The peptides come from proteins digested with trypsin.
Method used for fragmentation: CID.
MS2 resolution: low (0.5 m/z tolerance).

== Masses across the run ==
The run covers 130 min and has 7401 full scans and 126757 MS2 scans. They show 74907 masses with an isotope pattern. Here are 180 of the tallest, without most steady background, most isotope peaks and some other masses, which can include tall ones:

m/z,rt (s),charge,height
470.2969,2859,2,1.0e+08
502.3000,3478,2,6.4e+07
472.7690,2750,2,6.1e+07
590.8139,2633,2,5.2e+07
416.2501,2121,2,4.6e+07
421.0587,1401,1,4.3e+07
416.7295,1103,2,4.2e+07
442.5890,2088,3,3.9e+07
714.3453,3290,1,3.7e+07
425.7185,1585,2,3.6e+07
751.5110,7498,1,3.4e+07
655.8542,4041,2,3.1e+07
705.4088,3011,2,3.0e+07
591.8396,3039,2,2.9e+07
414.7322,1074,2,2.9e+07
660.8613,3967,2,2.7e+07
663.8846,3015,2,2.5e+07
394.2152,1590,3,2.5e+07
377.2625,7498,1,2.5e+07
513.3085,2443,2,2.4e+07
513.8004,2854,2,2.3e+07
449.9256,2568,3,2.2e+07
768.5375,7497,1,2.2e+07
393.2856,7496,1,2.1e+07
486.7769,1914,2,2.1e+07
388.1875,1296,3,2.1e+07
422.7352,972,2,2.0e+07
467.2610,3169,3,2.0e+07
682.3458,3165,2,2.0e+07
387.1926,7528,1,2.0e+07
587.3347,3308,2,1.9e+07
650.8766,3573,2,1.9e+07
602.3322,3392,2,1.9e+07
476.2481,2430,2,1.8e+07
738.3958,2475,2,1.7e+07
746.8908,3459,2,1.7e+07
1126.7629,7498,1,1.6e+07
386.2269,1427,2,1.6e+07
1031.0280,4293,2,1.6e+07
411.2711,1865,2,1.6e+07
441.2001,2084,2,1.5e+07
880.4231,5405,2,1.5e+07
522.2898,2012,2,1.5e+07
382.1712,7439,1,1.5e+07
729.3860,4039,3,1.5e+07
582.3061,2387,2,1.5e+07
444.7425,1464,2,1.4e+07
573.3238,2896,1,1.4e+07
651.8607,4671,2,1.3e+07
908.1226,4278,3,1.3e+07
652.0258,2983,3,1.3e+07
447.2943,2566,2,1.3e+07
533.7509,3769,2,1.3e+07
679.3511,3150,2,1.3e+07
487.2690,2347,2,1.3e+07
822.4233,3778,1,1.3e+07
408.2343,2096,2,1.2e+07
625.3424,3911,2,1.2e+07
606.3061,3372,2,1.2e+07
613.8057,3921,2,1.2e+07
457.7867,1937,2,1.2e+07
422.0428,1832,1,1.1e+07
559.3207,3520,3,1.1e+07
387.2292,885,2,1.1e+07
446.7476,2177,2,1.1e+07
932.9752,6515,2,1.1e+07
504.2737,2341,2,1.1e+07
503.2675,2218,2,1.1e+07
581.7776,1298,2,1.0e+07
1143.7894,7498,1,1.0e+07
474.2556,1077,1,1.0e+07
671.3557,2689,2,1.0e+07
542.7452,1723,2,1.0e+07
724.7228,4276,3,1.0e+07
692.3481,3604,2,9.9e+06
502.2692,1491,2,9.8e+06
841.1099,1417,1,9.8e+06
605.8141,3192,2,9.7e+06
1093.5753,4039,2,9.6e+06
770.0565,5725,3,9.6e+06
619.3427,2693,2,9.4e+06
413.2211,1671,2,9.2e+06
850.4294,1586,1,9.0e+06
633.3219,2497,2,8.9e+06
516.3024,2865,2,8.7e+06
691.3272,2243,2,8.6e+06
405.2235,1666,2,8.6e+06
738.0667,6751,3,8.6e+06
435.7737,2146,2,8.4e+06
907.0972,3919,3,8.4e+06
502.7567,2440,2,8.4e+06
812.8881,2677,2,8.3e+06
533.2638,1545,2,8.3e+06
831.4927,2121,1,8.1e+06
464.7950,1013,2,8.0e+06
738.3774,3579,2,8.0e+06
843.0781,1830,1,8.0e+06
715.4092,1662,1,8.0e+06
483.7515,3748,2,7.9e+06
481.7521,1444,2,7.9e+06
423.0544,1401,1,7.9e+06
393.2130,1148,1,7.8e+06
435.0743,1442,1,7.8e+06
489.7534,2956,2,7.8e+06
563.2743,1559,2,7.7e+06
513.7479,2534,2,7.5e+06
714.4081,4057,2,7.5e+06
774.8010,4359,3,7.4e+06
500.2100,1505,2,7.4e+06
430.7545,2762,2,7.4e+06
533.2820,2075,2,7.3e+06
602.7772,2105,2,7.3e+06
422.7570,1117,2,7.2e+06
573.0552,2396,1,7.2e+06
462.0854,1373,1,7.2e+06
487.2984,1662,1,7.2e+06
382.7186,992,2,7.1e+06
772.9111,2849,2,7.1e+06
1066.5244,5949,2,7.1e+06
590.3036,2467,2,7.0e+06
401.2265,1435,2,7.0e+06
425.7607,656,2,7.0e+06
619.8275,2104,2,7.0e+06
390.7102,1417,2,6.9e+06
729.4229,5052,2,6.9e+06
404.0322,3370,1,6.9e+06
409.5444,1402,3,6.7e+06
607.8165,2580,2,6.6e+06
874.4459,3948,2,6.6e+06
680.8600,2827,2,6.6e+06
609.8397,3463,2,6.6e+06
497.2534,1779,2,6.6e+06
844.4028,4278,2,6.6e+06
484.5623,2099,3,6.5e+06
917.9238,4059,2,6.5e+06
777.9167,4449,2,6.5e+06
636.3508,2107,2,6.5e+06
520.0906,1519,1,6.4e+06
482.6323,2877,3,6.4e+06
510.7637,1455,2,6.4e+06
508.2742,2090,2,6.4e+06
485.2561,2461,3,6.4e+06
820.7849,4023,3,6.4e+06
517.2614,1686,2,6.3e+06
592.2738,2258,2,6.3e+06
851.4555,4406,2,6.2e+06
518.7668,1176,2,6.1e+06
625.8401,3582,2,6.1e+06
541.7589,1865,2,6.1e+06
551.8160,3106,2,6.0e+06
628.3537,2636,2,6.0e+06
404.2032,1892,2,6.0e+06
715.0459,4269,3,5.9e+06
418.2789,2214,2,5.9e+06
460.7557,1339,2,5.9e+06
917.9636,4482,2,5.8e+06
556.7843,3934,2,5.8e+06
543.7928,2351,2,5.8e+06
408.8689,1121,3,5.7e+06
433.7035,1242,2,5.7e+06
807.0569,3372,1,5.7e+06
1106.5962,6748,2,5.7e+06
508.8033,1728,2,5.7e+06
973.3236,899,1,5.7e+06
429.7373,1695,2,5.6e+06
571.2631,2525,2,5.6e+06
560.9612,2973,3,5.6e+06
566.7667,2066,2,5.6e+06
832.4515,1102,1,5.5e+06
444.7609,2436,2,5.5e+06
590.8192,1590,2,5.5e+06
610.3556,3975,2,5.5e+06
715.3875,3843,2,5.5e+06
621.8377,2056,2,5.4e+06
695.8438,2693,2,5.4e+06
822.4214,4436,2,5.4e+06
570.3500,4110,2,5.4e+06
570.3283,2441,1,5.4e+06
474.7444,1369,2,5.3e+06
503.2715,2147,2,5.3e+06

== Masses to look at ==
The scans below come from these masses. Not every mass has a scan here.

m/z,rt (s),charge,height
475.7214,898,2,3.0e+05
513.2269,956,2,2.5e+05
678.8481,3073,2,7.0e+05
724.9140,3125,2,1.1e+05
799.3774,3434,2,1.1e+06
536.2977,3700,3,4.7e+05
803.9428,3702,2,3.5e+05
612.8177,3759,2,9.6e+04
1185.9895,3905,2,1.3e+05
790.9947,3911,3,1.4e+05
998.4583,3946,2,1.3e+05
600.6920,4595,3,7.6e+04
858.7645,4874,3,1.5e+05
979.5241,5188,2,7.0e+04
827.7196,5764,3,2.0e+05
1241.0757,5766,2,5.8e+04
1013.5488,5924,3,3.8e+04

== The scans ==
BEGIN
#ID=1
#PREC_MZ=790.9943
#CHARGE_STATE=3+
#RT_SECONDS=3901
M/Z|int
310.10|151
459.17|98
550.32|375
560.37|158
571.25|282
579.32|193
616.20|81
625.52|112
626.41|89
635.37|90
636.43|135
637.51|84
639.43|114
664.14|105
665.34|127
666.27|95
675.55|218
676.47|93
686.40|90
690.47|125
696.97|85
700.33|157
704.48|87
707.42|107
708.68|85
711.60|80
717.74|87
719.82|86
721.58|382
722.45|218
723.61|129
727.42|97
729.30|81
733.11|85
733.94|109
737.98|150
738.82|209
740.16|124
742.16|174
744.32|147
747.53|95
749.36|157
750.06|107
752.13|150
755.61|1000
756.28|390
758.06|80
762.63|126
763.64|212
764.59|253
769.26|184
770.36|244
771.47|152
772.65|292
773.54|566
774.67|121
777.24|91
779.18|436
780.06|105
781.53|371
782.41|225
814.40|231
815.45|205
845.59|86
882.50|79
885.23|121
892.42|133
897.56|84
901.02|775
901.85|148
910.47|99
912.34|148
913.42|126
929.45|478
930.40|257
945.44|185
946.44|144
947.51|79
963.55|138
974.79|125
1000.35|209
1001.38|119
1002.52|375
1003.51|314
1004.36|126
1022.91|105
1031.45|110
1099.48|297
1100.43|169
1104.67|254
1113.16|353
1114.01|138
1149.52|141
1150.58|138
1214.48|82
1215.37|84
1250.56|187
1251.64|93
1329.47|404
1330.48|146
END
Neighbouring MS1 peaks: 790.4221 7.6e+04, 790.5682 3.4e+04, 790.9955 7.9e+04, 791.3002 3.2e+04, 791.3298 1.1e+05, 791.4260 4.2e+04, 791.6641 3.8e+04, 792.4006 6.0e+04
Annotated peaks: 310.10 -> y2+, 571.25 -> y4+, 700.33 -> y5+, 814.40 -> y6+, 929.45 -> y7+, 686.40 -> y11++, 756.28 -> b7+, 1000.35 -> b9+, 1099.48 -> b10+, 550.32 -> b10++, 1214.48 -> b11+, 1329.47 -> b12+, 665.34 -> b12++, 721.58 -> b13++, 779.18 -> b14++, 901.02 -> b16++, 1031.45 -> b18++, 1113.16 -> b19++, 912.34 -> y7-NH3+, 930.40 -> y7+ 13C, 1001.38 -> b9+ 13C, 1100.43 -> b10+ 13C, 1330.48 -> b12+ 13C
Peptide call: VPGDEEEEDVDDLDNEFNYK
Confidence in the match: good
Competing matches: none

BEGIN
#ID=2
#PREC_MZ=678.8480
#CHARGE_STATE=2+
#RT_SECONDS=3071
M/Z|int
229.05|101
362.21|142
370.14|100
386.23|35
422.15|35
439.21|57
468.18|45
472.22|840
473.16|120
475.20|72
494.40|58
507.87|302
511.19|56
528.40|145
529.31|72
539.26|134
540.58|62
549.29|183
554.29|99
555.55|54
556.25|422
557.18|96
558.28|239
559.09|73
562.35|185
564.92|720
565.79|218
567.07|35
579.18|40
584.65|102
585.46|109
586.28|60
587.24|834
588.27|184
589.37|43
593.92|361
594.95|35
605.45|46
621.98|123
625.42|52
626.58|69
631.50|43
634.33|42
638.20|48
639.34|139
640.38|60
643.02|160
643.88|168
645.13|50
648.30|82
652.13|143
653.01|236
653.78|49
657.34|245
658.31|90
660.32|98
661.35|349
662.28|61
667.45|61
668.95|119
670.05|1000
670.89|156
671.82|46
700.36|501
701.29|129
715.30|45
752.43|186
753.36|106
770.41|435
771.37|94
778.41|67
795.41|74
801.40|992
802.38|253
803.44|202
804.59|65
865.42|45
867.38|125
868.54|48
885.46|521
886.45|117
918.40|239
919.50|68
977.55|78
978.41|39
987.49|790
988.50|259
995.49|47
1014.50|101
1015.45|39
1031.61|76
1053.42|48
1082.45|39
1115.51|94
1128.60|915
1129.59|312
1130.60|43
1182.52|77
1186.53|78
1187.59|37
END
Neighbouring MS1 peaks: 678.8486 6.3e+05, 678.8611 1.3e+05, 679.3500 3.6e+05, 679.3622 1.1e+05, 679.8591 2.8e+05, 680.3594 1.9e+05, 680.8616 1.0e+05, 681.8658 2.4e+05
Annotated peaks: 472.22 -> y4+, 587.24 -> y5+, 700.36 -> y6+, 801.40 -> y7+, 987.49 -> y8+, 1115.51 -> y9+, 558.28 -> y9++, 1186.53 -> y10+, 593.92 -> y10++, 370.14 -> b4+, 556.25 -> b5+, 657.34 -> b6+, 770.41 -> b7+, 885.46 -> b8+, 1053.42 -> b10+, 1182.52 -> b11+, 539.26 -> b5-NH3+, 639.34 -> b6-H2O+, 752.43 -> b7-H2O+, 867.38 -> b8-H2O+, 670.05 -> p-H2O++, 473.16 -> y4+ 13C, 557.18 -> b5+ 13C, 588.27 -> y5+ 13C, 658.31 -> b6+ 13C, 701.29 -> y6+ 13C, 771.37 -> b7+ 13C, 802.38 -> y7+ 13C, 886.45 -> b8+ 13C, 988.50 -> y8+ 13C, 1187.59 -> y10+ 13C
Peptide call: AVAQWTLDPAER
Confidence in the match: firm
Competing matches: none

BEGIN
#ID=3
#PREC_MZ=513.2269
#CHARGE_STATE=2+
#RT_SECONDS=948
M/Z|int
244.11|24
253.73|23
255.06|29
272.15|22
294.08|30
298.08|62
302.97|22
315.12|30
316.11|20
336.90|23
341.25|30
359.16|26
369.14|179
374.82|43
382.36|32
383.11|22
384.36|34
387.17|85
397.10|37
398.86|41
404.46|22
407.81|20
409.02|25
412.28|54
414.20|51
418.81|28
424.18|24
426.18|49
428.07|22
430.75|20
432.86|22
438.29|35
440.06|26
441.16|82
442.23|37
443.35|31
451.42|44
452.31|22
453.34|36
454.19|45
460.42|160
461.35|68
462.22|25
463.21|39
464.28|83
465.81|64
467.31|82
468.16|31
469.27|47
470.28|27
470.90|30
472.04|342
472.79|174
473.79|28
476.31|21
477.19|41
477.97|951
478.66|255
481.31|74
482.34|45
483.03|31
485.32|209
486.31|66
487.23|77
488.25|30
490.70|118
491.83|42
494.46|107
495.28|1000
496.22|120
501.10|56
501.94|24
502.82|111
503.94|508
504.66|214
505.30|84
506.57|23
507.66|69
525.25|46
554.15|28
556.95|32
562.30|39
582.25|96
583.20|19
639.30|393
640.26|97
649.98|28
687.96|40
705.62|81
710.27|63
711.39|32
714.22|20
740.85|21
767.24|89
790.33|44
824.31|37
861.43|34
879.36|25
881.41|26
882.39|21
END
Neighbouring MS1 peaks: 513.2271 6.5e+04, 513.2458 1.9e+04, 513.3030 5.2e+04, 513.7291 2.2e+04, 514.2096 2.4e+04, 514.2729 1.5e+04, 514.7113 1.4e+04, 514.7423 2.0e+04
Annotated peaks: 294.08 -> y2+, 454.19 -> y3+, 525.25 -> y4+, 582.25 -> y5+, 639.30 -> y6+, 710.27 -> y7+, 767.24 -> y8+, 824.31 -> y9+, 881.41 -> y10+, 441.16 -> y10++, 387.17 -> b6+, 501.10 -> b8+, 879.36 -> b11+, 298.08 -> b5-H2O+, 369.14 -> b6-H2O+, 426.18 -> b7-H2O+, 714.22 -> b10-H2O+, 503.94 -> p-H2O++, 501.94 -> b8+ 13C, 583.20 -> y5+ 13C, 640.26 -> y6+ 13C, 711.39 -> y7+ 13C
Peptide call: SGGGGAGGAC[+57.0215]FK
Confidence in the match: firm
Competing matches: none

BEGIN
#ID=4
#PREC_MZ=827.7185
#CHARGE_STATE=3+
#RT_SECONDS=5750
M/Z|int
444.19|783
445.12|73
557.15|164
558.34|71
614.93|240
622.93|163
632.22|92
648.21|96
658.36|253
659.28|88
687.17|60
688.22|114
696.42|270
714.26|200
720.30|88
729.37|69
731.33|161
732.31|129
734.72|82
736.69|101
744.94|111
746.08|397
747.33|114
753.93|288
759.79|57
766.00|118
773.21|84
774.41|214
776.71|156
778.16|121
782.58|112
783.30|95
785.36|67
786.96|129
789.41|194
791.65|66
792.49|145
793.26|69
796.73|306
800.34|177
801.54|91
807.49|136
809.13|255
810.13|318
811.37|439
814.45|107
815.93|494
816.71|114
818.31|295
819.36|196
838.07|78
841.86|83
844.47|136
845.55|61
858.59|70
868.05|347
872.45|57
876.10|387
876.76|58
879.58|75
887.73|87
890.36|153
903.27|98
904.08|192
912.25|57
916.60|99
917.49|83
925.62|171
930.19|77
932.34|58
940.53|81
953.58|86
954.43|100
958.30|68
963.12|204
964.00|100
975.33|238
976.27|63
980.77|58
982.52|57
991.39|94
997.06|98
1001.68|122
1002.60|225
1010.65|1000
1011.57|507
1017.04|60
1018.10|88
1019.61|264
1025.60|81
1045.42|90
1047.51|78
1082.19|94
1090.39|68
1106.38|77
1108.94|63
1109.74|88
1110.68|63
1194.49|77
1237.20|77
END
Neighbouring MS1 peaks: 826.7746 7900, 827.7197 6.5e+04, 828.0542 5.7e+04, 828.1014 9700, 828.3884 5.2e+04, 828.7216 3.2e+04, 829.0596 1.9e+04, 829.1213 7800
Annotated peaks: 444.19 -> y4+, 557.15 -> y5+, 658.36 -> y6+, 789.41 -> y7+, 890.36 -> y8+, 614.93 -> y11++, 746.08 -> y13++, 876.10 -> y15++, 925.62 -> y16++, 1025.60 -> y18++, 632.22 -> b6+, 731.33 -> b7+, 844.47 -> b8+, 991.39 -> b9+, 1106.38 -> b10+, 796.73 -> b14++, 963.12 -> b17++, 1019.61 -> b18++, 872.45 -> y8-H2O+, 714.26 -> b7-NH3+, 838.07 -> b15-H2O++, 1010.65 -> b18-H2O++, 445.12 -> y4+ 13C, 558.34 -> y5+ 13C, 659.28 -> y6+ 13C, 845.55 -> b8+ 13C
Peptide call: GNEMAEVLM[+15.9949]DFPQLTMTLPDGR
Confidence in the match: good
Competing matches: none

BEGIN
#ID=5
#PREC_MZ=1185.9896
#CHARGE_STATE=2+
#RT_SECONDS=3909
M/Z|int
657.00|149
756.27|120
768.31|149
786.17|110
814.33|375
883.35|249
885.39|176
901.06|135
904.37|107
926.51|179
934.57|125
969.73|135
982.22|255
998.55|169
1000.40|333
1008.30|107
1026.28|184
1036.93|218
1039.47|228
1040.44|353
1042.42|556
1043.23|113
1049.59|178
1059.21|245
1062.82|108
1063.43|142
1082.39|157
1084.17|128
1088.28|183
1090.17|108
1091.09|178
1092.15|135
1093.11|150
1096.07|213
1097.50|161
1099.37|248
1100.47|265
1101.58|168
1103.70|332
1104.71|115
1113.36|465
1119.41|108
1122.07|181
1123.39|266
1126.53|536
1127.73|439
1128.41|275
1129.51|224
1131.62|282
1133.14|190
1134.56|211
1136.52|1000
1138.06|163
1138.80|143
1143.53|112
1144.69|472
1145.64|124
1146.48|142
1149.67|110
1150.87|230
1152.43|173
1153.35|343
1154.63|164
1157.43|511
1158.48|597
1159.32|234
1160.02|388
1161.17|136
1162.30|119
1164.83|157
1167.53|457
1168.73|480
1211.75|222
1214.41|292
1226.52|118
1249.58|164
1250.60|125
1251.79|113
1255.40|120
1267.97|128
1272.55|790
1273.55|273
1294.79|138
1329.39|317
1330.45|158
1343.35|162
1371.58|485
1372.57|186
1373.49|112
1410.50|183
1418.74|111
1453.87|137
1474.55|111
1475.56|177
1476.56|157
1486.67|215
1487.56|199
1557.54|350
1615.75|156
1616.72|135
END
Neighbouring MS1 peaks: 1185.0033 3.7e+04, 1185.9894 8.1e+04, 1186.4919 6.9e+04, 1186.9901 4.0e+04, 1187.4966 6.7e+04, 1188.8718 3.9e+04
The same neutral mass as scan 1, at another charge and at about the same time. Shared peaks include scan 1's b7+, b9+, b10+, b11+, b12+ and y6+.
Annotated peaks: 814.33 -> y6+, 1042.42 -> y8+, 1157.43 -> y9+, 1272.55 -> y10+, 1371.58 -> y11+, 1486.67 -> y12+, 1615.75 -> y13+, 1136.52 -> y19++, 756.27 -> b7+, 885.39 -> b8+, 1000.40 -> b9+, 1099.37 -> b10+, 1214.41 -> b11+, 1329.39 -> b12+, 1557.54 -> b14+, 982.22 -> b9-H2O+, 1043.23 -> y8+ 13C, 1273.55 -> y10+ 13C, 1330.45 -> b12+ 13C, 1372.57 -> y11+ 13C, 1487.56 -> y12+ 13C, 1616.72 -> y13+ 13C
Peptide call: VPGDEEEEDVDDLDNEFNYK
Confidence in the match: firm
Competing matches: none

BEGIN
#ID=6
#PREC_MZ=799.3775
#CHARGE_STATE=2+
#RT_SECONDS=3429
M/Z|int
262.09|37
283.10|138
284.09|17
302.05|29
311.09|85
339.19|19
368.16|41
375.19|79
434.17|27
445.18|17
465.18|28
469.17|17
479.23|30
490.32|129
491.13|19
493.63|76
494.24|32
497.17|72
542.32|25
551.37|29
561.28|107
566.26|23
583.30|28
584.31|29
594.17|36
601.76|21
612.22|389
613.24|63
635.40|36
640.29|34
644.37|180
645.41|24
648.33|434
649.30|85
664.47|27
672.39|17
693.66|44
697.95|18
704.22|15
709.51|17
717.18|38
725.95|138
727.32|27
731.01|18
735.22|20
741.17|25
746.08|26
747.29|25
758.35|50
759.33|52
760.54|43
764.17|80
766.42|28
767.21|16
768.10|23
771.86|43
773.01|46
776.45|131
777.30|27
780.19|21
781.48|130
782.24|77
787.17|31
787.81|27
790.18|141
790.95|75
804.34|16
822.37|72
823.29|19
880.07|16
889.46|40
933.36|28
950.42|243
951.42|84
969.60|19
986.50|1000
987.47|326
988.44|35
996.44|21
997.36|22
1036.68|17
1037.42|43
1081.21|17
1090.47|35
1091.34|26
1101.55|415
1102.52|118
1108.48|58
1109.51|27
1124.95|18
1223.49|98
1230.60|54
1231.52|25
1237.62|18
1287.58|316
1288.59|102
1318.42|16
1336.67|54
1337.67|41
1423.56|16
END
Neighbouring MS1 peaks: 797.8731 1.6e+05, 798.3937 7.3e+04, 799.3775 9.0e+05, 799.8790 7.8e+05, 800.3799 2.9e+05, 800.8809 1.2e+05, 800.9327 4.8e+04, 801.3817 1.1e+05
Annotated peaks: 262.09 -> y2+, 375.19 -> y3+, 490.32 -> y4+, 561.28 -> y5+, 648.33 -> y6+, 776.45 -> y7+, 889.46 -> y8+, 986.50 -> y9+, 1101.55 -> y10+, 551.37 -> y10++, 1230.60 -> y11+, 1287.58 -> y12+, 644.37 -> y12++, 725.95 -> y13++, 311.09 -> b2+, 368.16 -> b3+, 497.17 -> b4+, 612.22 -> b5+, 822.37 -> b7+, 950.42 -> b8+, 1037.42 -> b9+, 1108.48 -> b10+, 1223.49 -> b11+, 1336.67 -> b12+, 758.35 -> y7-H2O+, 759.33 -> y7-NH3+, 479.23 -> b4-H2O+, 594.17 -> b5-H2O+, 804.34 -> b7-H2O+, 933.36 -> b8-NH3+, 1090.47 -> b10-H2O+, 283.10 -> a2+, 584.31 -> a5+, 790.18 -> p-H2O++, 491.13 -> y4+ 13C, 613.24 -> b5+ 13C, 649.30 -> y6+ 13C, 777.30 -> y7+ 13C, 823.29 -> b7+ 13C, 951.42 -> b8+ 13C, 987.47 -> y9+ 13C, 1091.34 -> b10-H2O+ 13C, 1102.52 -> y10+ 13C, 1109.51 -> b10+ 13C, 1231.52 -> y11+ 13C, 1288.59 -> y12+ 13C, 1337.67 -> b12+ 13C
Peptide call: FYGEDPLQSADLSR
Confidence in the match: firm
Competing matches: none

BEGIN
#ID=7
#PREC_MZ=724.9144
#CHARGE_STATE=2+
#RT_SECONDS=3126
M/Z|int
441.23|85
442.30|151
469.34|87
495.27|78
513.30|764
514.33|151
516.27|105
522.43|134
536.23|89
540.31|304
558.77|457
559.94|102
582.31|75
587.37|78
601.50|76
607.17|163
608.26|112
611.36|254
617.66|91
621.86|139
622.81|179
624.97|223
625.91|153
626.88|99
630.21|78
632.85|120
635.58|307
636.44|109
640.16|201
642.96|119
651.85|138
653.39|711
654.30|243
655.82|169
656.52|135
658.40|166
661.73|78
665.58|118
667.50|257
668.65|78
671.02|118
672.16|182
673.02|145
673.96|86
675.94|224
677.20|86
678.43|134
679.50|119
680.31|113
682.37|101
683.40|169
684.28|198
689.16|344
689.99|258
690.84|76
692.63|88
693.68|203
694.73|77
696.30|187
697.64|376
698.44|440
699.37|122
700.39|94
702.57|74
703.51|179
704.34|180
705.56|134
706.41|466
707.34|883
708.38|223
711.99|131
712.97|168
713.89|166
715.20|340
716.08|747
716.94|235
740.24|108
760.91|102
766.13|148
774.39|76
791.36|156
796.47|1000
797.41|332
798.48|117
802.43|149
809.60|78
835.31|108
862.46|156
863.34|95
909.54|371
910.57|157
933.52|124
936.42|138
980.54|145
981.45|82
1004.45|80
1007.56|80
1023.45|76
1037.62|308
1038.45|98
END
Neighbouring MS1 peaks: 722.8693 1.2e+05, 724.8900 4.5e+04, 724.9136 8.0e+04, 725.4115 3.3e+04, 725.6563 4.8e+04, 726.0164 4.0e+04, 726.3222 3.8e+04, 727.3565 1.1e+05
Annotated peaks: 442.30 -> y4+, 513.30 -> y5+, 796.47 -> y8+, 909.54 -> y9+, 980.54 -> y10+, 1037.62 -> y11+, 469.34 -> b6+, 540.31 -> b7+, 653.39 -> b8+, 936.42 -> b11+, 1007.56 -> b12+, 495.27 -> y5-H2O+, 611.36 -> y6-NH3+, 706.41 -> b9-H2O+, 716.08 -> p-H2O++, 514.33 -> y5+ 13C, 654.30 -> b8+ 13C, 797.41 -> y8+ 13C, 910.57 -> y9+ 13C, 981.45 -> y10+ 13C, 1038.45 -> y11+ 13C
Peptide call: VAAGLGAIAPDAPAVR
Confidence in the match: good
Competing matches: none

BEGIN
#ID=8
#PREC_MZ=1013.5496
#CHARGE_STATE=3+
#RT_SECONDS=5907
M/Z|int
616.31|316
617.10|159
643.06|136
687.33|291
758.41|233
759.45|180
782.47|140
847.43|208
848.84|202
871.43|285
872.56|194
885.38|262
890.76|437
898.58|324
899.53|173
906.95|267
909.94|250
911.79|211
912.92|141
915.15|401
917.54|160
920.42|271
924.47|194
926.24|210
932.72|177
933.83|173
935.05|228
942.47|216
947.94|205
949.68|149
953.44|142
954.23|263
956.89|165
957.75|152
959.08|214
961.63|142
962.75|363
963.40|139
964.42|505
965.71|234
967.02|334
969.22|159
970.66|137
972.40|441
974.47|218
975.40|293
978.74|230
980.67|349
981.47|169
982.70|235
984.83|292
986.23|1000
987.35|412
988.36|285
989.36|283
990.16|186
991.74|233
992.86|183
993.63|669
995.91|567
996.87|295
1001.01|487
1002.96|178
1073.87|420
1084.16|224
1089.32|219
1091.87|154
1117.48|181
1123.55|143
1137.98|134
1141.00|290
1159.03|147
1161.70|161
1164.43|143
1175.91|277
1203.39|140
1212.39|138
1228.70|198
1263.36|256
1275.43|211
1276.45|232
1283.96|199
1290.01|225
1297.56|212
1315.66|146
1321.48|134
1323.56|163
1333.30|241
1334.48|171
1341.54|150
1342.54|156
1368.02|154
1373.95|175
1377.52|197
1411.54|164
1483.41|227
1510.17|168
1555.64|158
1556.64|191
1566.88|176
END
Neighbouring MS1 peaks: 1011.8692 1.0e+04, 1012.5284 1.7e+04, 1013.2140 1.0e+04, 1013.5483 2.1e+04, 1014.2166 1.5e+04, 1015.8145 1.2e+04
Annotated peaks: 616.31 -> y6+, 687.33 -> y7+, 758.41 -> y8+, 871.43 -> y9+, 848.84 -> y17++, 898.58 -> y18++, 947.94 -> y19++, 972.40 -> b9+, 970.66 -> b19++, 1084.16 -> b21++, 872.56 -> y9+ 13C
Peptide call: TFPEVDLIGGNVVTIGQAQNLIAAGVDGLR isolated at M+1
Confidence in the match: fair
Competing matches: none

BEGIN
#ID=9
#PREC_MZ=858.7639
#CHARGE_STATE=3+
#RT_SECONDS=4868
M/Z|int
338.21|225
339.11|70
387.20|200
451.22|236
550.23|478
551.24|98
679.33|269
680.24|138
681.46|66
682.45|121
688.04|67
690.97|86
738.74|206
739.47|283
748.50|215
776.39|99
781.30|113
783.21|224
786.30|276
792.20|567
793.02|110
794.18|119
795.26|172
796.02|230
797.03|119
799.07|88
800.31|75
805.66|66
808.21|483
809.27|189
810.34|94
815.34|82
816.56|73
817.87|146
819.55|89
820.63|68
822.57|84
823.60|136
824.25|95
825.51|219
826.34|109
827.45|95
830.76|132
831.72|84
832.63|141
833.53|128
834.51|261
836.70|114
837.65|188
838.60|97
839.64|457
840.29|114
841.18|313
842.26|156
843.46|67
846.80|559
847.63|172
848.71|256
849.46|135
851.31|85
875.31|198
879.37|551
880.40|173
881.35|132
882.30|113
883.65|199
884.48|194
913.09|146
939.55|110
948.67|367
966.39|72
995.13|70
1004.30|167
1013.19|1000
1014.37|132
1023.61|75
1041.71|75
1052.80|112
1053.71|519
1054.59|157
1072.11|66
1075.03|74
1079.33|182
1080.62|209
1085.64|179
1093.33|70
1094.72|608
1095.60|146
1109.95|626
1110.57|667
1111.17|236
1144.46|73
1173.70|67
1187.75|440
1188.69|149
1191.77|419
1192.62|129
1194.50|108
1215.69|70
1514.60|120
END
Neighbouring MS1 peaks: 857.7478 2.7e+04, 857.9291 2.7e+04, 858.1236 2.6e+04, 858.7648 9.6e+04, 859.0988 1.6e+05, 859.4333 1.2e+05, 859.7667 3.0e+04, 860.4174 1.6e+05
Annotated peaks: 387.20 -> y3+, 550.23 -> y4+, 679.33 -> y5+, 808.21 -> y6+, 879.37 -> y7+, 1079.33 -> y9+, 1194.50 -> y10+, 1075.03 -> y18++, 1187.75 -> y20++, 690.97 -> b12++, 748.50 -> b13++, 848.71 -> b15++, 948.67 -> b17++, 1013.19 -> b18++, 1094.72 -> b19++, 839.64 -> b15-H2O++, 1085.64 -> b19-H2O++, 1191.77 -> b21-H2O++, 792.20 -> b14++ or y20+++, 551.24 -> y4+ 13C, 680.24 -> y5+ 13C, 809.27 -> y6+ 13C, 880.40 -> y7+ 13C
Peptide call: VTPEDILLKEELDSLAEEYPDR
Confidence in the match: firm
Competing matches: none

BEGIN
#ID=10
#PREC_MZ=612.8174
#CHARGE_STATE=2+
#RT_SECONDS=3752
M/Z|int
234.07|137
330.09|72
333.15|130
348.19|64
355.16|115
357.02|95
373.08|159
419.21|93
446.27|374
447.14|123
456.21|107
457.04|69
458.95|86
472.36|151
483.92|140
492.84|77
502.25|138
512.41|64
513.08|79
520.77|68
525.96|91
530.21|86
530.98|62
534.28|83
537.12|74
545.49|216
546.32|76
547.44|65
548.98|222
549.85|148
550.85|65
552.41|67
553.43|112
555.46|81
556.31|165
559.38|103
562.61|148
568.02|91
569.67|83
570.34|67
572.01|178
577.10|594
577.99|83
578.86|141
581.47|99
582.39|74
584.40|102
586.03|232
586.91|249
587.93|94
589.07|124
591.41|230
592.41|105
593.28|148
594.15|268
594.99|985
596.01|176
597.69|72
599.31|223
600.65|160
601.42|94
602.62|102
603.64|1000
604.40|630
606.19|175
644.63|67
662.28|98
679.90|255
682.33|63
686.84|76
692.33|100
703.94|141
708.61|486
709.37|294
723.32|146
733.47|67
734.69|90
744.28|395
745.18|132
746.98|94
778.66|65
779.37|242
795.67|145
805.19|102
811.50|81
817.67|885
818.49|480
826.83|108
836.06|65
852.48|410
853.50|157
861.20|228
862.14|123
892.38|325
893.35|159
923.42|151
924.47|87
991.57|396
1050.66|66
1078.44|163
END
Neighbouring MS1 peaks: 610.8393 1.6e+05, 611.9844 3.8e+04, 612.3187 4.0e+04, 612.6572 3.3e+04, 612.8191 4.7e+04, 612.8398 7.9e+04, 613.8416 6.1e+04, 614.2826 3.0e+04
Annotated peaks: 234.07 -> y2+, 333.15 -> y3+, 446.27 -> y4+, 545.49 -> y5+, 692.33 -> y6+, 852.48 -> y7+, 923.42 -> y8+, 513.08 -> y9++, 373.08 -> b4+, 779.37 -> b7+, 892.38 -> b8+, 991.57 -> b9+, 1078.44 -> b10+, 355.16 -> b4-H2O+, 662.28 -> b6-H2O+, 603.64 -> p-H2O++, 447.14 -> y4+ 13C, 546.32 -> y5+ 13C, 853.50 -> y7+ 13C, 893.35 -> b8+ 13C, 924.47 -> y8+ 13C
Peptide call: [+42.0106]-ASTAC[+57.0215]FVIVSK
Confidence in the match: firm
Competing matches: none

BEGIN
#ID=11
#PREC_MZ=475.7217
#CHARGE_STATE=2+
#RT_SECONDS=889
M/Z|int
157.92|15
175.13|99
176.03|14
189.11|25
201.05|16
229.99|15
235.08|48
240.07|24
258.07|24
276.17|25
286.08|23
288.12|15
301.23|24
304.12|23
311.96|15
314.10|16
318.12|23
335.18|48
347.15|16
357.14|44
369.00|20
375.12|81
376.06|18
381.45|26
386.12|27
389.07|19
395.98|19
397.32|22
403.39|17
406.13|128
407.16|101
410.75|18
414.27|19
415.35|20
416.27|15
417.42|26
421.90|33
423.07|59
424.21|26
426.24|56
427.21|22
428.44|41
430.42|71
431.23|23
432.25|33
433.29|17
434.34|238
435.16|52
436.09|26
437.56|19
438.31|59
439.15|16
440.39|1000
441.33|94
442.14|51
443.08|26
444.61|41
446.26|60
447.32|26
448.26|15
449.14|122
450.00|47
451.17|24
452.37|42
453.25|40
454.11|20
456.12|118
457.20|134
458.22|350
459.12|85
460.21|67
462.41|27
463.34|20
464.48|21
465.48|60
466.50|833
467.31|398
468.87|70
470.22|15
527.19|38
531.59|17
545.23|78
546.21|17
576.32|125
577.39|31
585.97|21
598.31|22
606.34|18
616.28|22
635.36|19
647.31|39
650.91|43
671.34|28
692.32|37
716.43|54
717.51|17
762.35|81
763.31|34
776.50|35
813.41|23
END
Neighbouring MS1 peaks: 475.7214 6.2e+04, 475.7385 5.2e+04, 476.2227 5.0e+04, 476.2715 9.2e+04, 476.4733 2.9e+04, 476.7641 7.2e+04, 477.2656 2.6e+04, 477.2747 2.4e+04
Annotated peaks: 175.13 -> y1+, 335.18 -> y2+, 406.13 -> y3+, 576.32 -> y5+, 647.31 -> y6+, 762.35 -> y7+, 189.11 -> b2+, 304.12 -> b3+, 375.12 -> b4+, 545.23 -> b6+, 616.28 -> b7+, 318.12 -> y2-NH3+, 286.08 -> b3-H2O+, 357.14 -> b4-H2O+, 456.12 -> b5-H2O+, 457.20 -> b5-NH3+, 527.19 -> b6-H2O+, 598.31 -> b7-H2O+, 276.17 -> a3+, 466.50 -> p-H2O++, 376.06 -> b4+ 13C, 546.21 -> b6+ 13C, 577.39 -> y5+ 13C, 763.31 -> y7+ 13C
Peptide call: STDAVAAC[+57.0215]R
Confidence in the match: good
Competing matches: none

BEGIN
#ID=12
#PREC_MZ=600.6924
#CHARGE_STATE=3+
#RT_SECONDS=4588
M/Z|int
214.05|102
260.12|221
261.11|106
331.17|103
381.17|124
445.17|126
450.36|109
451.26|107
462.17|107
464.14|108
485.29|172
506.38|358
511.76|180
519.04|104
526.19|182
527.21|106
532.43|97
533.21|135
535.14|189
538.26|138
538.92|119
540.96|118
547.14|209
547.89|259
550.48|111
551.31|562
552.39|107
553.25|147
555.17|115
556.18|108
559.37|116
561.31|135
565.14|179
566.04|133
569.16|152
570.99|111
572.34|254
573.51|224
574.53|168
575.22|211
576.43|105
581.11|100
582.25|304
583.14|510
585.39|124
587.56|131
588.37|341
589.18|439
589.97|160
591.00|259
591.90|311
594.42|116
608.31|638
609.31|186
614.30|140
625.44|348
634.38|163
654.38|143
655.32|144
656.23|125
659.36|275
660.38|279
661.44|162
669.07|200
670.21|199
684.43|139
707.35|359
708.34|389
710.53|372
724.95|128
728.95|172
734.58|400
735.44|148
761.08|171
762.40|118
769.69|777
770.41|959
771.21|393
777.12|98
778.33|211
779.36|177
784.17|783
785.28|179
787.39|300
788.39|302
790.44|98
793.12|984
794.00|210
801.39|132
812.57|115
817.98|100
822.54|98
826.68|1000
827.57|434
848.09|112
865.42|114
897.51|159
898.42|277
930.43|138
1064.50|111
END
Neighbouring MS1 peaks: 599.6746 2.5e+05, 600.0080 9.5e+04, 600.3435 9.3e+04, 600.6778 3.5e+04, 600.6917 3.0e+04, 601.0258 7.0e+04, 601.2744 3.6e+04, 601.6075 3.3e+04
Annotated peaks: 381.17 -> y3+, 551.31 -> y5+, 608.31 -> y6+, 707.35 -> y7+, 778.33 -> y8+, 865.42 -> y9+, 822.54 -> b8+, 511.76 -> b10++, 625.44 -> b13++, 710.53 -> b15++, 784.17 -> b16++, 634.38 -> b6-H2O+, 552.39 -> y5+ 13C, 609.31 -> y6+ 13C
Peptide call: VKPDVILGLSAVGGLFSK
Confidence in the match: fair
Competing matches: VKPDVLLGLSAVGGLFSK [speculative]

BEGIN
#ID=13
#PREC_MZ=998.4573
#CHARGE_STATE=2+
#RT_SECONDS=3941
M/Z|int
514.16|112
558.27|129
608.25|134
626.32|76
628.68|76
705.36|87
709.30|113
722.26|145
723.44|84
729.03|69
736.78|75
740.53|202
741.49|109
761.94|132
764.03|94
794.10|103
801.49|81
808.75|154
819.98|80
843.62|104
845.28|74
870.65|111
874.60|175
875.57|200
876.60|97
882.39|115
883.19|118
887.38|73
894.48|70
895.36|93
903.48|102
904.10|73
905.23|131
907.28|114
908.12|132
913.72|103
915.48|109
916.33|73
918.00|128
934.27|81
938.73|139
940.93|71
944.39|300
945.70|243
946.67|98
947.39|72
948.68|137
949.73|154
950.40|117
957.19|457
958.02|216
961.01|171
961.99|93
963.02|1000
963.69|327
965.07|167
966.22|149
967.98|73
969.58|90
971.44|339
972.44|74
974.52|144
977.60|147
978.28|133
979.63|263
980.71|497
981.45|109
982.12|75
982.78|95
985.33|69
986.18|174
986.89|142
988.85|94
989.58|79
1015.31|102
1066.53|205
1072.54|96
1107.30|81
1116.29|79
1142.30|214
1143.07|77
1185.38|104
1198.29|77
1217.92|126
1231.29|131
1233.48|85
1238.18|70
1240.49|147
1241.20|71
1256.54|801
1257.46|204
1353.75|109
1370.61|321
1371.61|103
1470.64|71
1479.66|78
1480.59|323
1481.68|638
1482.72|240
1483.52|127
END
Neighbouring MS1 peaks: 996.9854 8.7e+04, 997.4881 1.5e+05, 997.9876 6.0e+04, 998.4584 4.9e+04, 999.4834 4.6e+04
Annotated peaks: 887.38 -> y8+, 944.39 -> y9+, 1015.31 -> y10+, 1072.54 -> y11+, 1256.54 -> y13+, 628.68 -> y13++, 1370.61 -> y14+, 626.32 -> b5+, 981.45 -> b9+, 608.25 -> b5-H2O+, 722.26 -> b6-H2O+, 907.28 -> b8-NH3+, 989.58 -> p-H2O++, 1257.46 -> y13+ 13C, 1371.61 -> y14+ 13C
Peptide call: TMFFVNPSGAGPLDDNGEK
Confidence in the match: good
Competing matches: none

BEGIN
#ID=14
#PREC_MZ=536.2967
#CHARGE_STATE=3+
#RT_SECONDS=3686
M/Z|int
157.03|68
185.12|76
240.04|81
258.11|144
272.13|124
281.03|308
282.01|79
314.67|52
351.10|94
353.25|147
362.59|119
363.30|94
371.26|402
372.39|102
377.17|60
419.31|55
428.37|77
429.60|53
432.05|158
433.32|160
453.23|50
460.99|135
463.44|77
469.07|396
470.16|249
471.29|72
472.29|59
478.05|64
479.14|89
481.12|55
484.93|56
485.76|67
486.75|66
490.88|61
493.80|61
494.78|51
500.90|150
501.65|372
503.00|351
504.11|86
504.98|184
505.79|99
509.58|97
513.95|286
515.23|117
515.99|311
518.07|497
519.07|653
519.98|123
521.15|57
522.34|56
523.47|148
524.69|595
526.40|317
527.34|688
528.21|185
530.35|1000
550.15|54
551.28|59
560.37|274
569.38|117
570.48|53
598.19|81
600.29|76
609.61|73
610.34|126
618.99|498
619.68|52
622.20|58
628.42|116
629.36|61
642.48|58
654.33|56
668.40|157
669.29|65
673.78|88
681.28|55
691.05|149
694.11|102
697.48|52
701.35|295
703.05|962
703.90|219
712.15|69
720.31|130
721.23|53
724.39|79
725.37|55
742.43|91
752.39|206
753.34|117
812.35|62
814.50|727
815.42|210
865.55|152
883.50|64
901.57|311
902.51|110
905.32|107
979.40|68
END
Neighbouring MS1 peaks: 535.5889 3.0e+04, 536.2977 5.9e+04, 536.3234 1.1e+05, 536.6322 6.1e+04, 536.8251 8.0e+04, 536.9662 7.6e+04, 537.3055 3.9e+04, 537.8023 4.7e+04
Annotated peaks: 272.13 -> y2+, 371.26 -> y3+, 527.34 -> y5+, 628.42 -> y6+, 314.67 -> y6++, 742.43 -> y7+, 428.37 -> y8++, 478.05 -> y9++, 712.15 -> y13++, 185.12 -> b2+, 752.39 -> b7+, 865.55 -> b8+, 433.32 -> b8++, 569.38 -> b11++, 618.99 -> b12++, 668.40 -> b13++, 353.25 -> y3-H2O+, 560.37 -> b11-H2O++, 530.35 -> p-H2O+++, 372.39 -> y3+ 13C, 528.21 -> y5+ 13C, 629.36 -> y6+ 13C, 753.34 -> b7+ 13C
Peptide call: SPPIEEVINTGVVPR
Confidence in the match: firm
Competing matches: none

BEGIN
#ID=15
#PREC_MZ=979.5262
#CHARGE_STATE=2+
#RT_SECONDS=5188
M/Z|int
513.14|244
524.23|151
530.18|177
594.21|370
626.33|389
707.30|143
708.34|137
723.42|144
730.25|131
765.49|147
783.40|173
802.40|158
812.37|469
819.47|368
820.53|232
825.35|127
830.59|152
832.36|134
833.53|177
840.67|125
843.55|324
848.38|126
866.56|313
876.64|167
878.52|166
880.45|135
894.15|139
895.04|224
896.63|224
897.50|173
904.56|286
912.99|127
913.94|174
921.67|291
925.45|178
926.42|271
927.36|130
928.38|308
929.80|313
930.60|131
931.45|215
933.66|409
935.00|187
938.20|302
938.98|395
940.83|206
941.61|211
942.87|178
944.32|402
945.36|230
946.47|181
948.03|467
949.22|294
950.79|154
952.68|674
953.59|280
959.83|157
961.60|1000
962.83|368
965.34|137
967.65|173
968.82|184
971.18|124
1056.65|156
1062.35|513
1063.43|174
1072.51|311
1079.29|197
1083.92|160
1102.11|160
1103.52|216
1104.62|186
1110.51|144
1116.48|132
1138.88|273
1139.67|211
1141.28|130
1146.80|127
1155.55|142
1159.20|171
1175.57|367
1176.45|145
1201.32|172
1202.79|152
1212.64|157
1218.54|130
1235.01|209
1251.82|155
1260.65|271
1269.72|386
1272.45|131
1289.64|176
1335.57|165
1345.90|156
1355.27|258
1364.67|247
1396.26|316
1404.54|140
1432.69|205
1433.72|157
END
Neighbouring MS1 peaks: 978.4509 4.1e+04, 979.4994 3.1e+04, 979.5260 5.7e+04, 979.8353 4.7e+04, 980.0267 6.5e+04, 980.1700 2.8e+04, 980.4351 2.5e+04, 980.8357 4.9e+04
Annotated peaks: 524.23 -> y4+, 819.47 -> y7+, 1062.35 -> y9+, 1175.57 -> y10+, 1432.69 -> y13+, 866.56 -> y16++, 783.40 -> b8+, 896.63 -> b9+, 802.40 -> y7-NH3+, 765.49 -> b8-H2O+, 878.52 -> b9-H2O+, 820.53 -> y7+ 13C, 1063.43 -> y9+ 13C, 1176.45 -> y10+ 13C, 1433.72 -> y13+ 13C
Peptide call: IIADIGSLLDQPVVDFDK
Confidence in the match: good
Competing matches: none

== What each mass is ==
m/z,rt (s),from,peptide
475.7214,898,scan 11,STDAVAAC[+57.0215]R
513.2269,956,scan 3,SGGGGAGGAC[+57.0215]FK
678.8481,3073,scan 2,AVAQWTLDPAER
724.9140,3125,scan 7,VAAGLGAIAPDAPAVR
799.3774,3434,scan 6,FYGEDPLQSADLSR
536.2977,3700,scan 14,SPPIEEVINTGVVPR
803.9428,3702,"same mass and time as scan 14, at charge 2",SPPIEEVINTGVVPR
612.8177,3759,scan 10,[+42.0106]-ASTAC[+57.0215]FVIVSK
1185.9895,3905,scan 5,VPGDEEEEDVDDLDNEFNYK
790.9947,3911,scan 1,VPGDEEEEDVDDLDNEFNYK
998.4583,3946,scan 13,TMFFVNPSGAGPLDDNGEK
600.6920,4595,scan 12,VKPDVILGLSAVGGLFSK (I or L uncertain)
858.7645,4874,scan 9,VTPEDILLKEELDSLAEEYPDR
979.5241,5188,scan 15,IIADIGSLLDQPVVDFDK
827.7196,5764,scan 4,GNEMAEVLM[+15.9949]DFPQLTMTLPDGR
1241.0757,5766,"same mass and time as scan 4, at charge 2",GNEMAEVLM[+15.9949]DFPQLTMTLPDGR
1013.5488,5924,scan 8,TFPEVDLIGGNVVTIGQAQNLIAAGVDGLR isolated at M+1 (uncertain)